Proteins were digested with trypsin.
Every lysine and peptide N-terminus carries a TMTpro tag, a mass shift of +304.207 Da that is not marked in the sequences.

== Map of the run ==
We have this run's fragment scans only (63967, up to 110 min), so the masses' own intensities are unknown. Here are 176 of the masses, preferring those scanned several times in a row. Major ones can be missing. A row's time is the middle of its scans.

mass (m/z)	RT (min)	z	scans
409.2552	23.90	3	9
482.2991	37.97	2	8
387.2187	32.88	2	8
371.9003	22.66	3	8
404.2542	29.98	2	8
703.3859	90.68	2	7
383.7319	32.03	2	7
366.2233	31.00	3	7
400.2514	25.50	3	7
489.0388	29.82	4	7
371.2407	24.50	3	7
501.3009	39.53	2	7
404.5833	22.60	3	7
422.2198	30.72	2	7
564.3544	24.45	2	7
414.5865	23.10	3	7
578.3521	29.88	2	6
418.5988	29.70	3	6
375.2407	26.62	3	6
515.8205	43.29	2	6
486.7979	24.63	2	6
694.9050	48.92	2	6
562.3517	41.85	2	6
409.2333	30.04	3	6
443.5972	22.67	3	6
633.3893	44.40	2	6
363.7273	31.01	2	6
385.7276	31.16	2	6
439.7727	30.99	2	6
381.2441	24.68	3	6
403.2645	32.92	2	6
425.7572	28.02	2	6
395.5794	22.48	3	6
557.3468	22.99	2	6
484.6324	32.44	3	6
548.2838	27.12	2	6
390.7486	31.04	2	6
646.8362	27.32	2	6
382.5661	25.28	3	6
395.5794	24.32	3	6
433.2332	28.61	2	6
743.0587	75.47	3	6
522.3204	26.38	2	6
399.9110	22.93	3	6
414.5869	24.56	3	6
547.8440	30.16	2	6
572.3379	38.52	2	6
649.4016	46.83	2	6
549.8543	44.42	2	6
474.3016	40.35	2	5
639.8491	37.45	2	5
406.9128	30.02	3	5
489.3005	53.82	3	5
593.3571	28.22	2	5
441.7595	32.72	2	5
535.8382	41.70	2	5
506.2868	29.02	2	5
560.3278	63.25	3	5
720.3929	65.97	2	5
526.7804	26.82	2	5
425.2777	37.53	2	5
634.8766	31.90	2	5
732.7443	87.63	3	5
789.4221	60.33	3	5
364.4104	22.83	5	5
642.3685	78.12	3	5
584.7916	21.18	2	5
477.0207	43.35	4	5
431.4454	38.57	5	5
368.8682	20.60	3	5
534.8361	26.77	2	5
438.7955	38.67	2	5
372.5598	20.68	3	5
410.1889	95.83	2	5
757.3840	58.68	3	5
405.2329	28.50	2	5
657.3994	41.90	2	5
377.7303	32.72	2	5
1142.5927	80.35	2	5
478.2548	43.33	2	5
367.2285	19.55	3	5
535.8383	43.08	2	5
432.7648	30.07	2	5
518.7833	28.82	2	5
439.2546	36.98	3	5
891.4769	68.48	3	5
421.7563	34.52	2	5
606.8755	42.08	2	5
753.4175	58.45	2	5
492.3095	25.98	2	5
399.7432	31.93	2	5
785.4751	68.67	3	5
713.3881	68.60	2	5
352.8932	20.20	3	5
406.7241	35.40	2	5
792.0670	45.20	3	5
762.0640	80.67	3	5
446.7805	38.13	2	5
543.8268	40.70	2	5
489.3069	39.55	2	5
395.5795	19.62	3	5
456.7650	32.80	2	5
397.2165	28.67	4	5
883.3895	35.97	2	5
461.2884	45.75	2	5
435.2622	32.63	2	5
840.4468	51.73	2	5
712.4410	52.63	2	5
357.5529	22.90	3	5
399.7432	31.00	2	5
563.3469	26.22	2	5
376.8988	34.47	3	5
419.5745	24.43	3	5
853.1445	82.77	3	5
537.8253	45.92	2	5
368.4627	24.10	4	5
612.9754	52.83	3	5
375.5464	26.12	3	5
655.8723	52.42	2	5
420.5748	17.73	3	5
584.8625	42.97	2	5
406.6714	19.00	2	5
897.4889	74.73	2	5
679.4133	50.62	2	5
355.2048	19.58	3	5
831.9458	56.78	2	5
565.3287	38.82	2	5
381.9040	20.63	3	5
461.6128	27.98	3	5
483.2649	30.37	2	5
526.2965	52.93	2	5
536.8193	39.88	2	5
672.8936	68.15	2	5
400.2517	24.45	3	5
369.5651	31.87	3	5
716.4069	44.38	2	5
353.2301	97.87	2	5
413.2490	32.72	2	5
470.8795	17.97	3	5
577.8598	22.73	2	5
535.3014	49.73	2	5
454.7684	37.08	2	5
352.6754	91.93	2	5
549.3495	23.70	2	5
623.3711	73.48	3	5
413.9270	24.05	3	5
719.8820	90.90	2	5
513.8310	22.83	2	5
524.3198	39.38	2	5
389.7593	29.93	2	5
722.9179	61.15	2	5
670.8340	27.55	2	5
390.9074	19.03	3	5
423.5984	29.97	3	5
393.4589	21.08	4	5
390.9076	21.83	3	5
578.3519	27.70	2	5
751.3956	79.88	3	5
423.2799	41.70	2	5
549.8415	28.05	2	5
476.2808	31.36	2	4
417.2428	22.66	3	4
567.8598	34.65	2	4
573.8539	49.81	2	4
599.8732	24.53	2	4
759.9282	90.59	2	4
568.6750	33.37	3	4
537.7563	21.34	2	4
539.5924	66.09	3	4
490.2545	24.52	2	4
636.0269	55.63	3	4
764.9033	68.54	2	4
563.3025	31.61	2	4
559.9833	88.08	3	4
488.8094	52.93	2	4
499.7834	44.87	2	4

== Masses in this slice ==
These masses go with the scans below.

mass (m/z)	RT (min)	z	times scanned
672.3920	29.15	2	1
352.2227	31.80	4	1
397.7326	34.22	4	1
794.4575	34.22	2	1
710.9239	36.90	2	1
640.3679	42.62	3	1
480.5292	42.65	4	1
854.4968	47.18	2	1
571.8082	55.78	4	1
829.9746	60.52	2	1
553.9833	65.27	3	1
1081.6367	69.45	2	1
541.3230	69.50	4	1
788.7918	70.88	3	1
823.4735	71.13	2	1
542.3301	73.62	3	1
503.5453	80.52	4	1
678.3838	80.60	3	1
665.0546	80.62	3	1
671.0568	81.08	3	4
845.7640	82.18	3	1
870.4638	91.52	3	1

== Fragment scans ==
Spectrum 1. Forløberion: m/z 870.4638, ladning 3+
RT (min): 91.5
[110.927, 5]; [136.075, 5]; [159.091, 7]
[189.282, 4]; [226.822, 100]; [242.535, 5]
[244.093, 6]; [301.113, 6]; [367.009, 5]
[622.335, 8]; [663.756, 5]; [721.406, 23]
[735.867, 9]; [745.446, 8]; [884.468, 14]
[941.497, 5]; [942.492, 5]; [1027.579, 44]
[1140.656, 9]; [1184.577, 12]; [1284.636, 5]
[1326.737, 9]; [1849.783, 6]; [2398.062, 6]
Rank 1: STQ[Deamidated]VYGQDVWLPAETLDLIR, probability 85%
Assignments:
136.075  immonium Y
159.091  immonium W
244.093  internal QD
301.113  internal GQD
622.335  b(3)
721.406  b(4)
884.468  b(5)
941.497  b(6)
1027.579  y(9)
1140.656  y(10)
1184.577  b(8)
1326.737  y(11)

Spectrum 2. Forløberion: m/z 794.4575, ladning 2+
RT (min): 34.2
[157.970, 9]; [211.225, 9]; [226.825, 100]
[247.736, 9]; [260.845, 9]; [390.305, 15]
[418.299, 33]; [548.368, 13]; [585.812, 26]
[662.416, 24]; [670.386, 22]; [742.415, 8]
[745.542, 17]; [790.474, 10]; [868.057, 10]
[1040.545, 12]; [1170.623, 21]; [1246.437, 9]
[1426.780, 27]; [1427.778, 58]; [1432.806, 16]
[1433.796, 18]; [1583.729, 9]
Rank 1: IHDQQGGPK, probability 99%
Assignments:
390.305  a(1)
418.299  b(1)
548.368  y(2)
585.812  y(8)++
662.416  y(4)
670.386  b(3)
790.474  y(5)
1040.545  b(7)
1170.623  y(8)

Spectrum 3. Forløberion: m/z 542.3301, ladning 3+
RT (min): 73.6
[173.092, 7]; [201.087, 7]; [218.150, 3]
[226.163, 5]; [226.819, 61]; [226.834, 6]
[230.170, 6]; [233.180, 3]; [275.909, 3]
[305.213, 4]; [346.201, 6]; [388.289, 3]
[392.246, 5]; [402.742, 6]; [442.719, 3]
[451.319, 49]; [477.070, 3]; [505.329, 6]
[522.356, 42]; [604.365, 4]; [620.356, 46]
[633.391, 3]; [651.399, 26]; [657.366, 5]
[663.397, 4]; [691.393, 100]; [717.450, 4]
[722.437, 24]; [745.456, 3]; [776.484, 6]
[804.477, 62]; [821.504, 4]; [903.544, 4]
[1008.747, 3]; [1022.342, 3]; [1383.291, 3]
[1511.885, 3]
Rank 1: SIDAIVAEAK, probability 99%
Assignments:
173.092  internal AE-CO
201.087  internal AE
226.163  y(1)++
305.213  cleaved tag
392.246  b(1)
402.742  y(5)-NH3++
451.319  y(1)
505.329  b(2)
522.356  y(2)
620.356  b(3)
633.391  y(3)-H2O
651.399  y(3)
663.397  a(4)
691.393  b(4)
722.437  y(4)
776.484  a(5)
804.477  b(5)
821.504  y(5)
903.544  b(6)

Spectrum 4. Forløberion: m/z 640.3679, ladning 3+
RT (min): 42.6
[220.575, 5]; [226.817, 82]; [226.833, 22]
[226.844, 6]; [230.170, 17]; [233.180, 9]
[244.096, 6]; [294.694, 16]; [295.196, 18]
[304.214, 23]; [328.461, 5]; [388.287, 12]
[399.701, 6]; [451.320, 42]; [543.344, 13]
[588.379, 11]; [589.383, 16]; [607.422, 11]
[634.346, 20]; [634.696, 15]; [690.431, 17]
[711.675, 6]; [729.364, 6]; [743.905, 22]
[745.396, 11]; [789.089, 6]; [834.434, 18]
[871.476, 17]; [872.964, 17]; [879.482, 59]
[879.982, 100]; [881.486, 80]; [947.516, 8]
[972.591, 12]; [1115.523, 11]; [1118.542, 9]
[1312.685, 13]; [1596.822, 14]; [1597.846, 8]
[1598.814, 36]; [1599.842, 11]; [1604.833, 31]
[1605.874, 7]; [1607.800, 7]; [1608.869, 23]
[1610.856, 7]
Rank 1: GTGNAEIHLDRK, probability 90%
Assignments:
304.214  y(2)++
451.320  y(1)
543.344  y(6)++
607.422  y(2)
634.346  b(4)
634.696  prec-NH3+++
834.434  b(6)
947.516  b(7)
972.591  y(5)
1312.685  b(10)

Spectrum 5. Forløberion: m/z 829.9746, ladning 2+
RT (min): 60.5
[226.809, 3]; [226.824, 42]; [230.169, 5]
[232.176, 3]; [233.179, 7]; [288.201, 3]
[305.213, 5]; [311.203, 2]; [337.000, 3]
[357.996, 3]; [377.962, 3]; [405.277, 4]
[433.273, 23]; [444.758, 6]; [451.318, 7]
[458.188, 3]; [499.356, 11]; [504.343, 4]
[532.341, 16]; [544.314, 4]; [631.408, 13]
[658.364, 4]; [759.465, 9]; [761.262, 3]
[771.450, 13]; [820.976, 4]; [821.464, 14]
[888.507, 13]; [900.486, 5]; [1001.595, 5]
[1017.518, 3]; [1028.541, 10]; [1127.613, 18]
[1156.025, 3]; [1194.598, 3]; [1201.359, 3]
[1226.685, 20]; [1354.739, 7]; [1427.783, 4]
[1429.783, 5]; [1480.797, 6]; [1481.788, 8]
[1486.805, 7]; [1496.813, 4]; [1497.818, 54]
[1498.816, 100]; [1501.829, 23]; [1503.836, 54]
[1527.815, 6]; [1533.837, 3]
Rank 1: QVVQELNQQIR, probability 99%
Assignments:
288.201  y(2)
305.213  cleaved tag
405.277  a(1)
433.273  b(1)
504.343  a(2)
532.341  b(2)
544.314  y(4)
631.408  b(3)
658.364  y(5)
759.465  b(4)
771.450  y(6)
820.976  prec-H2O++
821.464  prec-NH3++
888.507  b(5)
900.486  y(7)
1001.595  b(6)
1028.541  y(8)
1127.613  y(9)
1226.685  y(10)
1354.739  b(9)-NH3

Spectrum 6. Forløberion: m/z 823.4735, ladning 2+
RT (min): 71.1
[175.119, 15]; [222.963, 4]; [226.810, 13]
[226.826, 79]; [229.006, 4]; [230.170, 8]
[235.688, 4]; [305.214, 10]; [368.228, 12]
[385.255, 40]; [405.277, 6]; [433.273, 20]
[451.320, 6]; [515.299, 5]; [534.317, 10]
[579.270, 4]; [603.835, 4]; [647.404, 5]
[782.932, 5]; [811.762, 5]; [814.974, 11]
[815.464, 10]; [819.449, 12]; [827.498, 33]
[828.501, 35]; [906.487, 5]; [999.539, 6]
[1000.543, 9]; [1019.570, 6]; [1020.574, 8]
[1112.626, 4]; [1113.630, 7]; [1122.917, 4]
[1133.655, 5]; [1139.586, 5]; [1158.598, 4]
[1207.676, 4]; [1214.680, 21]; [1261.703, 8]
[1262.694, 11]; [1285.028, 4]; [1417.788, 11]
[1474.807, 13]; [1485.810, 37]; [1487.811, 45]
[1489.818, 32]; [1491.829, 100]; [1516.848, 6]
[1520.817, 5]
Rank 1: QTIGDSIIEPLR, probability 99%
Assignments:
175.119  y(1)
305.214  cleaved tag
368.228  y(3)-NH3
385.255  y(3)
405.277  a(1)
433.273  b(1)
534.317  b(2)
647.404  b(3)
819.449  b(5)
827.498  y(7)
828.501  y(7) 13C
906.487  b(6)
999.539  y(9)
1019.570  b(7)
1112.626  y(10)
1261.703  b(9)

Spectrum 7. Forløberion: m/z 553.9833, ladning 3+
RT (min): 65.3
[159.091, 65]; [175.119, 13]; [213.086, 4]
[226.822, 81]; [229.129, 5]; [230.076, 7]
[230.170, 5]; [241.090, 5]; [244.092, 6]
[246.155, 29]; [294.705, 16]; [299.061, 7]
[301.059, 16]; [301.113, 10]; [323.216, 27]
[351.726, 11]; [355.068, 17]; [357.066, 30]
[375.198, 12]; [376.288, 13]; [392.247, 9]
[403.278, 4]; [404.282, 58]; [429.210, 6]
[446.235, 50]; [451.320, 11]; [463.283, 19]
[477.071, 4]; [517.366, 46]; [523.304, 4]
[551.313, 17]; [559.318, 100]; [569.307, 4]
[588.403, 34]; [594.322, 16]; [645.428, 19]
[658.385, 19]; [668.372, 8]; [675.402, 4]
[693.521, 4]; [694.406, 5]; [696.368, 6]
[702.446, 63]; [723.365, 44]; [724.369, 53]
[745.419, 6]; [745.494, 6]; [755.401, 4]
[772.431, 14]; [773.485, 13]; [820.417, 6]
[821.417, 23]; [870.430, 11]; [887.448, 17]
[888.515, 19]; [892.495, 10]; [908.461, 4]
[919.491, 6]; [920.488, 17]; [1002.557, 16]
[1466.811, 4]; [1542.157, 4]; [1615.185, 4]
Rank 1: VIAGGAN[Deamidated]NVLAEAR, probability 99%
Assignments:
175.119  y(1)
229.129  y(2)-NH3
230.076  internal N[Deamidated]N
244.092  internal GAN[Deamidated]
246.155  y(2)
301.113  internal AN[Deamidated]N
375.198  y(3)
376.288  a(1)
404.282  b(1)
429.210  y(4)-NH3
446.235  y(4)
517.366  b(2)
559.318  y(5)
588.403  b(3)
645.428  b(4)
658.385  y(6)
702.446  b(5)
755.401  y(7)-NH3
772.431  y(7)
773.485  b(6)
870.430  y(8)-NH3
887.448  y(8)
888.515  b(7)
1002.557  b(8)

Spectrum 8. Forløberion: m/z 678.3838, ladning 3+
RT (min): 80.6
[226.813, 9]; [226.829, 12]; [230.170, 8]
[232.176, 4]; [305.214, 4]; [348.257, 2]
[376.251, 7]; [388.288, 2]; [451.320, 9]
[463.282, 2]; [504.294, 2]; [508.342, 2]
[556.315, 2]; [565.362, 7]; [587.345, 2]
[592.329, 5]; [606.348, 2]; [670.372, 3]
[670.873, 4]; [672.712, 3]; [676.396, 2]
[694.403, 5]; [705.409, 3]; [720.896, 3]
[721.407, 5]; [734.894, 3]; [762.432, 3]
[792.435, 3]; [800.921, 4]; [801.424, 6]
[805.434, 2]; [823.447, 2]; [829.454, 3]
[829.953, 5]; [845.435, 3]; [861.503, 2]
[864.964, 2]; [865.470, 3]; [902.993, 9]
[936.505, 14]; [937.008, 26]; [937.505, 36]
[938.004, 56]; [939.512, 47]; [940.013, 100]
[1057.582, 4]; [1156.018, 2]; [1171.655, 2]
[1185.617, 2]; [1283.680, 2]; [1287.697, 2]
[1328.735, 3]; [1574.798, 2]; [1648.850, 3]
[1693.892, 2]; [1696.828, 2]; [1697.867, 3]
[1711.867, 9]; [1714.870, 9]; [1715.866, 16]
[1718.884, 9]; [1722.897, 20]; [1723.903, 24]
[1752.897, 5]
Rank 1: ASEISALIVEEGGK plus a sodium ion in place of a proton (+21.982 Da), site not determined, probability 40%
Assignments:
305.214  cleaved tag
348.257  a(1)
376.251  b(1)
451.320  y(1)
463.282  b(2)
508.342  y(2)
565.362  y(3)
592.329  b(3)
672.712  prec-NH3+++
676.396  y(4)-H2O
694.403  y(4)
705.409  b(4)
721.407  y(11)++
792.435  b(5)
829.454  y(13)++
829.953  y(13)++ 13C
845.435  y(5)
1057.582  y(7)
1328.735  y(10)

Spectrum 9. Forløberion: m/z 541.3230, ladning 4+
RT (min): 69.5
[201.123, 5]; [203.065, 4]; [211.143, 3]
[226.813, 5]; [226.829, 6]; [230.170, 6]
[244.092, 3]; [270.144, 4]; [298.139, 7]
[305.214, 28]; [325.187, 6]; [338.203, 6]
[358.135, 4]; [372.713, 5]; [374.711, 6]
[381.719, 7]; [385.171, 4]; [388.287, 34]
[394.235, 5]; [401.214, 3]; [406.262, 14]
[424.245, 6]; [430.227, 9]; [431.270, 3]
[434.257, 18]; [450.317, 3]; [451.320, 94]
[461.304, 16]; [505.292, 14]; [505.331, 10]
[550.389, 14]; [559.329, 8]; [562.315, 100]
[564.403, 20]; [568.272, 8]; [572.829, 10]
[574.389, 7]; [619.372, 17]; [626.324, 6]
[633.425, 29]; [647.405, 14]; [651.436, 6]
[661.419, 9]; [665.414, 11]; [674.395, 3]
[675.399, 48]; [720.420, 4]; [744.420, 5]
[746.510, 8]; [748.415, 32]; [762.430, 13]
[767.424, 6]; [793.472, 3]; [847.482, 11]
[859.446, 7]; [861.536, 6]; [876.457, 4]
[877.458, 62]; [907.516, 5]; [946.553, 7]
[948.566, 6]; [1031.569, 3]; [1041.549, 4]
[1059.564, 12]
Rank 1: TVNEVVVPINQDVK, probability 99%
Assignments:
305.214  cleaved tag
325.187  internal PIN
358.135  internal NQD
406.262  b(1)
451.320  y(1)
505.331  b(2)
550.389  y(2)
559.329  y(7)++
568.272  internal PINQD
619.372  b(3)
647.405  y(3)-H2O
665.414  y(3)
720.420  a(4)
748.415  b(4)
793.472  y(4)
847.482  b(5)
907.516  y(5)
946.553  b(6)

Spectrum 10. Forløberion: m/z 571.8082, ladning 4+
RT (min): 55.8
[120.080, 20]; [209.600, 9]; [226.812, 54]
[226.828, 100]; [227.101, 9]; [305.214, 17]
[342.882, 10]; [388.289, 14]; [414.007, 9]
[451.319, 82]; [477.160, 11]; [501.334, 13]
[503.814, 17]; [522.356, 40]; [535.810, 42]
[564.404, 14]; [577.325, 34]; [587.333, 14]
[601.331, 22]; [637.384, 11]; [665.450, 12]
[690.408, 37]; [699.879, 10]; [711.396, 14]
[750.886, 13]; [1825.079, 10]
Rank 1: M[Oxidation]KGEMPSDFDAK, probability 95%
Assignments:
120.080  immonium F
305.214  cleaved tag
451.319  y(1)
522.356  y(2)
535.810  b(4)++
601.331  b(5)++
637.384  y(3)
750.886  b(8)++

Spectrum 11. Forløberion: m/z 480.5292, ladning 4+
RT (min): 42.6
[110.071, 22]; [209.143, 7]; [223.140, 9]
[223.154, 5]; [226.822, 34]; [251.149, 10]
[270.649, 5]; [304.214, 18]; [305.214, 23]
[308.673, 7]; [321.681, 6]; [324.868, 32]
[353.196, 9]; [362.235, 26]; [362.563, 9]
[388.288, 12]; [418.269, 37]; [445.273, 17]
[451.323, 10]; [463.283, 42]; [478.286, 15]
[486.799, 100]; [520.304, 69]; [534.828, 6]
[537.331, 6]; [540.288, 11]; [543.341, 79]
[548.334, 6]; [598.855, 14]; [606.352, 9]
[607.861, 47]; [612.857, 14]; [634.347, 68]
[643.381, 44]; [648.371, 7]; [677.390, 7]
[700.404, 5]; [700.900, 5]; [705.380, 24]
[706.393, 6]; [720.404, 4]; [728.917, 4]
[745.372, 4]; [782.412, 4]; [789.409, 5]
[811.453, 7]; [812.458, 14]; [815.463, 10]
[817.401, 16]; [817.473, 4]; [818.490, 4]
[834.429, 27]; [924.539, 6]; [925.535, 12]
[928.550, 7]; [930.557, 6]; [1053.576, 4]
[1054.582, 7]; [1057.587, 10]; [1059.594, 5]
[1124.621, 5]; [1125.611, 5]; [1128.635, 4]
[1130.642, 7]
The same neutral mass as scan 4, at another charge and at about the same time. Recurring here: scan 4's b(4), b(6), y(1), y(2)++ and y(6)++.
Rank 1: GTGNAEIHLDRK, probability 99%
Assignments:
110.071  immonium H
223.154  internal IH-CO
251.149  internal IH
304.214  y(2)++
305.214  cleaved tag
324.868  y(5)+++
362.235  b(1)
362.563  y(6)+++
418.269  y(4)++
445.273  b(2)-H2O
451.323  y(1)
463.283  b(2)
478.286  y(5)-NH3++
486.799  y(5)++
520.304  b(3)
534.828  y(6)-NH3++
543.341  y(6)++
598.855  y(7)-H2O++
606.352  a(4)
607.861  y(7)++
634.347  b(4)
643.381  y(8)++
677.390  a(5)
700.404  y(9)++
700.900  y(9)++ 13C
705.380  b(5)
720.404  y(10)-NH3++
728.917  y(10)++
817.401  b(6)-NH3
834.429  b(6)

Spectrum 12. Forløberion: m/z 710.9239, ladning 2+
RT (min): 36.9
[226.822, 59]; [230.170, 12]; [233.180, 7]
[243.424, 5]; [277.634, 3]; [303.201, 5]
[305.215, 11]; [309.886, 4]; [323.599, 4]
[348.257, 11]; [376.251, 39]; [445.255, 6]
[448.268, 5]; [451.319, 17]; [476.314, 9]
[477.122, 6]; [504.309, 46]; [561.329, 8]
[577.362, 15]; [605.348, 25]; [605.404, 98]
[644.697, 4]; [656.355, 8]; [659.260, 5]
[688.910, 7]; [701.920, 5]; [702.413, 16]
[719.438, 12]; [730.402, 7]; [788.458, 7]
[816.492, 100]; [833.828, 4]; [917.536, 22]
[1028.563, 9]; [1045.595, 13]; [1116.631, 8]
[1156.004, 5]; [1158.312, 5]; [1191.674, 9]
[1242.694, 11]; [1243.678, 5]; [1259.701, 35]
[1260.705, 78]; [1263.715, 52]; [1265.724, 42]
Rank 1: AQTPNPGK, probability 99%
Assignments:
305.215  cleaved tag
348.257  a(1)
376.251  b(1)
451.319  y(1)
476.314  a(2)
504.309  b(2)
577.362  a(3)
701.920  prec-H2O++
702.413  b(4)
719.438  y(4)
816.492  y(5)
917.536  y(6)
1028.563  y(7)-NH3
1045.595  y(7)

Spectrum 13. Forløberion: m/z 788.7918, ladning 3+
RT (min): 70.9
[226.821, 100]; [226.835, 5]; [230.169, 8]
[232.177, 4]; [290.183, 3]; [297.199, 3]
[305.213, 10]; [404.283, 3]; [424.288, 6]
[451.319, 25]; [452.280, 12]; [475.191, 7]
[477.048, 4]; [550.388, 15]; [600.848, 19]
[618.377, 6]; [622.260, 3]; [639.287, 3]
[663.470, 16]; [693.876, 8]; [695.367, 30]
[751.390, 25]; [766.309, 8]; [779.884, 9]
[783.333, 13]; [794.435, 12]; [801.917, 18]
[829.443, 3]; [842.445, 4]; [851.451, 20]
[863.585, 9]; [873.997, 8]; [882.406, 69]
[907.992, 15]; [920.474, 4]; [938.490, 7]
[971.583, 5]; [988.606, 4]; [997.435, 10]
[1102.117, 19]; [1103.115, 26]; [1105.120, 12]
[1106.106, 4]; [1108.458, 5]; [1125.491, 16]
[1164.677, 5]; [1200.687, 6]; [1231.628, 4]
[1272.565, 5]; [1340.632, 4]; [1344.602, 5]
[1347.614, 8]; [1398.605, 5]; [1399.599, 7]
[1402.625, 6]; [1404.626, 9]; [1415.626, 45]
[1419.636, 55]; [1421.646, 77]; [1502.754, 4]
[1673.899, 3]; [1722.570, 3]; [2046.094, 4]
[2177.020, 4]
Rank 1: VVDRLTPDADDTVLVK, probability 99%
Assignments:
305.213  cleaved tag
404.283  b(1)
451.319  y(1)
550.388  y(2)
600.848  b(8)++
618.377  b(3)
663.470  y(3)
693.876  b(10)++
751.390  b(11)++
801.917  b(12)++
842.445  b(13)-H2O++
851.451  b(13)++
863.585  y(5)
873.997  y(13)++
907.992  b(14)++
971.583  b(6)-NH3
988.606  b(6)
1164.677  y(8)
1200.687  b(8)

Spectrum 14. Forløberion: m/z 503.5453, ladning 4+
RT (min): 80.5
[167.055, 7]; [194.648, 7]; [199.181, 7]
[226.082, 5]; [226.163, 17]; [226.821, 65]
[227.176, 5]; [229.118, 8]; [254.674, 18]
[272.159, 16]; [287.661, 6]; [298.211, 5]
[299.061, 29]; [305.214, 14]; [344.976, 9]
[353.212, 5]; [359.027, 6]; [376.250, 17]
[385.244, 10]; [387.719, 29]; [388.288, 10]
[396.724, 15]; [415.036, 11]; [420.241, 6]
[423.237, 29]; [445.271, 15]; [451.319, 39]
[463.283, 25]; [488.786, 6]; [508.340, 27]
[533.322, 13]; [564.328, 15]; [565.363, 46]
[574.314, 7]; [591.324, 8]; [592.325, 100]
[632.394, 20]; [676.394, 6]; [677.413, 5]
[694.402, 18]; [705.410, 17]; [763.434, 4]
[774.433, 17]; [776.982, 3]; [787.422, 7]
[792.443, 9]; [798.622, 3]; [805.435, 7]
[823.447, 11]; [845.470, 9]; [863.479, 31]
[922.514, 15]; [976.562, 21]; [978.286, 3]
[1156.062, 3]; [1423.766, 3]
Rank 1: ASEISALIVEEGGK, probability 99%
Assignments:
199.181  internal LI-CO
226.163  y(1)++
227.176  internal LI
229.118  internal VE
254.674  y(2)++
272.159  internal ISA
298.211  internal ALI
305.214  cleaved tag
376.250  b(1)
385.244  internal ISAL
445.271  b(2)-H2O
451.319  y(1)
463.283  b(2)
508.340  y(2)
564.328  a(3)
565.363  y(3)
574.314  b(3)-H2O
592.325  b(3)
676.394  y(4)-H2O
677.413  a(4)
694.402  y(4)
705.410  b(4)
774.433  b(5)-H2O
792.443  b(5)
805.435  y(5)-H2O
823.447  y(5)
845.470  b(6)-H2O
863.479  b(6)
922.514  y(6)
976.562  b(7)

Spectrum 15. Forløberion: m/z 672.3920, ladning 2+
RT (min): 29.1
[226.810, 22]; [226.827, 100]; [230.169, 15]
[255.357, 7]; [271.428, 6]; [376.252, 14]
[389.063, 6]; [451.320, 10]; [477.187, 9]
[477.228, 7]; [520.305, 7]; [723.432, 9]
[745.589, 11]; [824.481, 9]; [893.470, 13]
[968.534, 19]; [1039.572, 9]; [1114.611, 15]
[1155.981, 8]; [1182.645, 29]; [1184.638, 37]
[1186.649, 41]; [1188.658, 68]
Rank 1: AGSTGSQK, probability 70%
Assignments:
376.252  b(1)
451.320  y(1)
520.305  b(3)
723.432  y(4)
824.481  y(5)
893.470  b(7)
968.534  y(7)

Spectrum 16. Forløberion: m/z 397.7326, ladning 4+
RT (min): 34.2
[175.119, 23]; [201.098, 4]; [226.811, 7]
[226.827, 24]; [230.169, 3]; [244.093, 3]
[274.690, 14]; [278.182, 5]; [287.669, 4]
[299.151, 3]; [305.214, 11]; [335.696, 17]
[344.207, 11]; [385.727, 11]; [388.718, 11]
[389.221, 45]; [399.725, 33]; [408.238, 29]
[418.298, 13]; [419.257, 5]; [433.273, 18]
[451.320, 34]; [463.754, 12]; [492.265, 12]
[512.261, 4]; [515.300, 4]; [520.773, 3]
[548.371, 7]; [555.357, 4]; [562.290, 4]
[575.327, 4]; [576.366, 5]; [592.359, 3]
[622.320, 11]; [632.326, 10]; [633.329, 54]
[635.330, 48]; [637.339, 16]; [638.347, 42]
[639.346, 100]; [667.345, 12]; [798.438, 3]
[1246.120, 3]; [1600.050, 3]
Rank 1: IHDQQGGPK, probability 99%
Assignments:
274.690  y(2)++
278.182  b(2)++
305.214  cleaved tag
335.696  b(3)++
399.725  b(4)++
418.298  b(1)
451.320  y(1)
463.754  b(5)++
492.265  b(6)++
512.261  b(7)-NH3++
520.773  b(7)++
548.371  y(2)
555.357  b(2)
798.438  b(4)

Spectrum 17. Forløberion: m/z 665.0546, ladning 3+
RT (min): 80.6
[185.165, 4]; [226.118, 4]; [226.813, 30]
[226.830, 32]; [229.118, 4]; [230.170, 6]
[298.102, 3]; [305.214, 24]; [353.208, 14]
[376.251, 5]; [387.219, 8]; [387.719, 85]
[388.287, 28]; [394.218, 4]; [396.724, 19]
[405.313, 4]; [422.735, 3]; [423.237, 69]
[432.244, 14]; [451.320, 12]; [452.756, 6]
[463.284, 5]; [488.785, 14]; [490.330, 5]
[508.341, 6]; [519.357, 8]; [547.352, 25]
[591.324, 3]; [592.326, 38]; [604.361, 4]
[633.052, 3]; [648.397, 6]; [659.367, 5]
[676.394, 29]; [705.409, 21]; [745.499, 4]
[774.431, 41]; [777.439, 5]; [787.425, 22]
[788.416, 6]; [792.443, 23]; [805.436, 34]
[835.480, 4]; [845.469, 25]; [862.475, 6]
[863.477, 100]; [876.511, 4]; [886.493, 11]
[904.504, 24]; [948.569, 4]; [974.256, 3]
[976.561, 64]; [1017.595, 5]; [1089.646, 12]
Rank 1: ASEISALIVEE[Dehydrated]GGK, probability 45%
Assignments:
229.118  internal VE
298.102  internal EE[Dehydrated]G
305.214  cleaved tag
376.251  b(1)
394.218  y(5)-H2O++
451.320  y(1)
452.756  y(6)++
463.284  b(2)
490.330  y(2)-H2O
508.341  y(2)
547.352  y(3)-H2O
592.326  b(3)
676.394  y(4)
705.409  b(4)
774.431  b(5)-H2O
787.425  y(5)-H2O
788.416  y(5)-NH3
792.443  b(5)
805.436  y(5)
835.480  a(6)
845.469  b(6)-H2O
863.477  b(6)
886.493  y(6)-H2O
904.504  y(6)
948.569  a(7)
976.561  b(7)
1017.595  y(7)
1089.646  b(8)

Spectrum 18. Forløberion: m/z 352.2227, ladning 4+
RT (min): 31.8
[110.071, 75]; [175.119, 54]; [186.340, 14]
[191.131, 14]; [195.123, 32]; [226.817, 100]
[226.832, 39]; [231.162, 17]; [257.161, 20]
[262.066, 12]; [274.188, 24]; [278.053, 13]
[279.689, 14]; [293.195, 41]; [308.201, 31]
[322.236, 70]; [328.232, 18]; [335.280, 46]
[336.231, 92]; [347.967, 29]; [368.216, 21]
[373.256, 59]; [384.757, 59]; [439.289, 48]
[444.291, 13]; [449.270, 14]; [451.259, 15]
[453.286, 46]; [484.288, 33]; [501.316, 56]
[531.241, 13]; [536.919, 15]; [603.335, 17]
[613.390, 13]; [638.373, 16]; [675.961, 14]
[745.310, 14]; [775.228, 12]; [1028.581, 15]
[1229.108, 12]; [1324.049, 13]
Rank 1: RPLPHQVVR, probability 99%
Assignments:
110.071  immonium H
175.119  y(1)
231.162  b(1)++
257.161  y(2)-NH3
274.188  y(2)
279.689  b(2)++
336.231  b(3)++
347.967  prec-NH3++++
368.216  y(6)++
373.256  y(3)
384.757  b(4)++
453.286  b(5)++
484.288  y(4)-NH3
501.316  y(4)
638.373  y(5)

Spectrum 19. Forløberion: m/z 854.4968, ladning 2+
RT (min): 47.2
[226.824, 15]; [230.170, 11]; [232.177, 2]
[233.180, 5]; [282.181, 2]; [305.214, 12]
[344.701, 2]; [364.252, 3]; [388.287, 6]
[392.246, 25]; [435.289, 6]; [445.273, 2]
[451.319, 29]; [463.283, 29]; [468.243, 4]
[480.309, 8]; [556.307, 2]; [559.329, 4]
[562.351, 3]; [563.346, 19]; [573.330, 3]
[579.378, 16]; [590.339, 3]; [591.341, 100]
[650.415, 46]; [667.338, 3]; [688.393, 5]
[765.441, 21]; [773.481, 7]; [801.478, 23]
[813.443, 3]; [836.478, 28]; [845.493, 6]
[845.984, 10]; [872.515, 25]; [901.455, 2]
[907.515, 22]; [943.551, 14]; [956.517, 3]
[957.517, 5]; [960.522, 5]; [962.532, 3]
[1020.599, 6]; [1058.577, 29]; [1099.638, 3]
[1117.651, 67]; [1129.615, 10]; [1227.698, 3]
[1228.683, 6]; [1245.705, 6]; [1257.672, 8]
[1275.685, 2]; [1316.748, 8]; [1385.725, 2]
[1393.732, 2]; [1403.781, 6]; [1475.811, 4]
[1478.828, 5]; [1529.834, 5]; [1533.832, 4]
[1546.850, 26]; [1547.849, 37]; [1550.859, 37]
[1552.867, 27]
Rank 1: SAQPLAADAQK, probability 99%
Assignments:
282.181  internal PLA
305.214  cleaved tag
364.252  a(1)
392.246  b(1)
435.289  a(2)
445.273  b(2)-H2O
451.319  y(1)
463.283  b(2)
468.243  internal PLAAD
559.329  y(8)++
562.351  y(2)-NH3
563.346  a(3)
573.330  b(3)-H2O
579.378  y(2)
591.341  b(3)
650.415  y(3)
688.393  b(4)
765.441  y(4)
773.481  a(5)
801.478  b(5)
836.478  y(5)
845.493  prec-H2O++
845.984  prec-NH3++
872.515  b(6)
907.515  y(6)
943.551  b(7)
1020.599  y(7)
1058.577  b(8)
1099.638  y(8)-H2O
1117.651  y(8)
1129.615  b(9)
1227.698  y(9)-H2O
1228.683  y(9)-NH3
1245.705  y(9)
1257.672  b(10)
1316.748  y(10)

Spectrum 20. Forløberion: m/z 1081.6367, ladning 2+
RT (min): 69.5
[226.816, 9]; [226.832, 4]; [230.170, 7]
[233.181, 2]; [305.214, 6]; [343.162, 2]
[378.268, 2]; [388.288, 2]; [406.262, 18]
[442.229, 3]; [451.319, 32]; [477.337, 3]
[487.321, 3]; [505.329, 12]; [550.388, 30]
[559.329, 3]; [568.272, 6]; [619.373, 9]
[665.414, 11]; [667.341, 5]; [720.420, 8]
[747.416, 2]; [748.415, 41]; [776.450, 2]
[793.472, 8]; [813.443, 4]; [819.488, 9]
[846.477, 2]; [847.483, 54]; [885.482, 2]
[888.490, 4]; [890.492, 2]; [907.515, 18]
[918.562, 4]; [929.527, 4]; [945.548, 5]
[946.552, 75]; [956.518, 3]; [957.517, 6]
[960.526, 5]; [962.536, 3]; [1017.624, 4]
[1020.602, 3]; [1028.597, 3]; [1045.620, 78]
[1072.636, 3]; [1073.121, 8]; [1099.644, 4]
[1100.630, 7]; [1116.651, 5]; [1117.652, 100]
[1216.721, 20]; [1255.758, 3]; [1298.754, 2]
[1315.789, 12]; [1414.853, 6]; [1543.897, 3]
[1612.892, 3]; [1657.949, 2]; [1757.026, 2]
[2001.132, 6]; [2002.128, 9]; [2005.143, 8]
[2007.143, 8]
The same neutral mass as scan 9, at another charge and at about the same time. Recurring here: scan 9's b(5), b(6), y(1), y(2), y(3), y(4), y(5) and y(7)++.
Rank 1: TVNEVVVPINQDVK, probability 99%
Assignments:
305.214  cleaved tag
343.162  internal VNE
378.268  a(1)
406.262  b(1)
442.229  internal VNEV
451.319  y(1)
477.337  a(2)
487.321  b(2)-H2O
505.329  b(2)
550.388  y(2)
559.329  y(7)++
568.272  internal PINQD
619.373  b(3)
665.414  y(3)
667.341  internal PINQDV
720.420  a(4)
748.415  b(4)
776.450  y(4)-NH3
793.472  y(4)
819.488  a(5)
847.483  b(5)
890.492  y(5)-NH3
907.515  y(5)
918.562  a(6)
929.527  b(6)-NH3
946.552  b(6)
1017.624  a(7)
1020.602  y(6)
1028.597  b(7)-NH3
1045.620  b(7)
1072.636  prec-H2O++
1073.121  prec-NH3++
1099.644  y(7)-H2O
1100.630  y(7)-NH3
1117.652  y(7)
1216.721  y(8)
1255.758  b(9)
1298.754  y(9)-NH3
1315.789  y(9)
1414.853  y(10)
1543.897  y(11)
1612.892  b(12)
1657.949  y(12)

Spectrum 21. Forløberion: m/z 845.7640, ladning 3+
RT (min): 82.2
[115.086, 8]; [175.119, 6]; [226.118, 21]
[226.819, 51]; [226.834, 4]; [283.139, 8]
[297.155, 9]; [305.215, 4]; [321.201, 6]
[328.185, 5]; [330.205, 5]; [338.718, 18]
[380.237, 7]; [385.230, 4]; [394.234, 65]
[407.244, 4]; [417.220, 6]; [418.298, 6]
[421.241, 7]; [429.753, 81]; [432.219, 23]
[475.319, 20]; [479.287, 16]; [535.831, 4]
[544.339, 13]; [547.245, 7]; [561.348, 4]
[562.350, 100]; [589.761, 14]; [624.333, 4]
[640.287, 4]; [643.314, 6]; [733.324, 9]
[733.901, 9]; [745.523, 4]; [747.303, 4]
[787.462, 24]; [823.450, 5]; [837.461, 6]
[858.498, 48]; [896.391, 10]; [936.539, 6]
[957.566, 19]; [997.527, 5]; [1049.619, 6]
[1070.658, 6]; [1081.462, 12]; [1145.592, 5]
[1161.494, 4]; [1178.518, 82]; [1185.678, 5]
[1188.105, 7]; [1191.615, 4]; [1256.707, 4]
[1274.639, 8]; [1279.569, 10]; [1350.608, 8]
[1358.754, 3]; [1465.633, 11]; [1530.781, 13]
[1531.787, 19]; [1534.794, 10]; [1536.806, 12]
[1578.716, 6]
Rank 1: GLSPQAVLDATPGQYWDQER, probability 98%
Assignments:
175.119  y(1)
226.118  internal PQ
283.139  internal PGQ
297.155  internal PQA
305.215  cleaved tag
328.185  internal VLD
432.219  y(3)
475.319  b(2)
544.339  b(3)-H2O
547.245  y(4)
562.350  b(3)
589.761  y(9)++
624.333  internal PQAVLD
640.287  y(10)++
733.324  y(5)
747.303  internal PGQYWD
787.462  b(5)
858.498  b(6)
896.391  y(6)
957.566  b(7)
1070.658  b(8)
1081.462  y(8)
1161.494  y(9)-NH3
1178.518  y(9)
1185.678  b(9)
1256.707  b(10)
1279.569  y(10)
1350.608  y(11)
1465.633  y(12)
1578.716  y(13)
Probably mixed in: IEFELLPEGANR/2 at m/z 846.47, with y(4) 417.220, y(6) 643.314, b(4) 823.450, b(5) 936.539, b(6) 1049.619, y(10) 1145.592, y(11) 1274.639

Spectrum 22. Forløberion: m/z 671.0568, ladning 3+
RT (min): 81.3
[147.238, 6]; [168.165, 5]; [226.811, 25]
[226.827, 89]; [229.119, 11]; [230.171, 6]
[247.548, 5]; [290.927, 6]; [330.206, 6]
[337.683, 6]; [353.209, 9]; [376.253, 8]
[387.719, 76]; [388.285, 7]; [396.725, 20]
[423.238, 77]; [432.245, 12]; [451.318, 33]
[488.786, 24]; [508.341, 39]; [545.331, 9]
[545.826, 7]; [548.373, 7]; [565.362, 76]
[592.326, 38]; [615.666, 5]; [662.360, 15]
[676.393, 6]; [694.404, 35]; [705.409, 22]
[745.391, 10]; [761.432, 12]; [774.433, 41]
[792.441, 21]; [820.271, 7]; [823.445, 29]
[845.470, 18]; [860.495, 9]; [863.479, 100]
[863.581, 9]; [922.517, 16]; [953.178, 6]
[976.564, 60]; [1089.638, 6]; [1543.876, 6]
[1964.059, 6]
The same neutral mass as scan 14, at another charge. Shared peaks include that scan's b(6), b(7), y(1), y(2), y(3), y(4), y(5) and y(6).
Rank 1: ASEISALIVEEGGK, probability 99%
Assignments:
229.119  internal VE
376.253  b(1)
451.318  y(1)
508.341  y(2)
565.362  y(3)
592.326  b(3)
676.393  y(4)-H2O
694.404  y(4)
705.409  b(4)
774.433  b(5)-H2O
792.441  b(5)
823.445  y(5)
845.470  b(6)-H2O
863.479  b(6)
922.517  y(6)
976.564  b(7)
1089.638  b(8)

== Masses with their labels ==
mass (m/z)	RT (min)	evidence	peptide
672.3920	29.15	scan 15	AGSTGSQK (uncertain)
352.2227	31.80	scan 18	RPLPHQVVR
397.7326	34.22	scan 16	IHDQQGGPK
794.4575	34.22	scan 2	IHDQQGGPK
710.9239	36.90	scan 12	AQTPNPGK
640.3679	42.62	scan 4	GTGNAEIHLDRK
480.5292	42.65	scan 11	GTGNAEIHLDRK
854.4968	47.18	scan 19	SAQPLAADAQK
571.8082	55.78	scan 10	M[Oxidation]KGEMPSDFDAK
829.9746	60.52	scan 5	QVVQELNQQIR
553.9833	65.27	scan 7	VIAGGAN[Deamidated]NVLAEAR
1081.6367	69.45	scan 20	TVNEVVVPINQDVK
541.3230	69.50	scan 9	TVNEVVVPINQDVK
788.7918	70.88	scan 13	VVDRLTPDADDTVLVK
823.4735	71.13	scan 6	QTIGDSIIEPLR
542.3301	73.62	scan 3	SIDAIVAEAK
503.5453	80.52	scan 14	ASEISALIVEEGGK
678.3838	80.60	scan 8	ASEISALIVEEGGK, carrying a sodium ion in place of a proton (+21.982 Da) at an undetermined site (only a guess)
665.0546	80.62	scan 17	ASEISALIVEE[Dehydrated]GGK (only a guess)
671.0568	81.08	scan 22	ASEISALIVEEGGK
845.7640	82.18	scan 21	GLSPQAVLDATPGQYWDQER
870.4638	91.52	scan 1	STQ[Deamidated]VYGQDVWLPAETLDLIR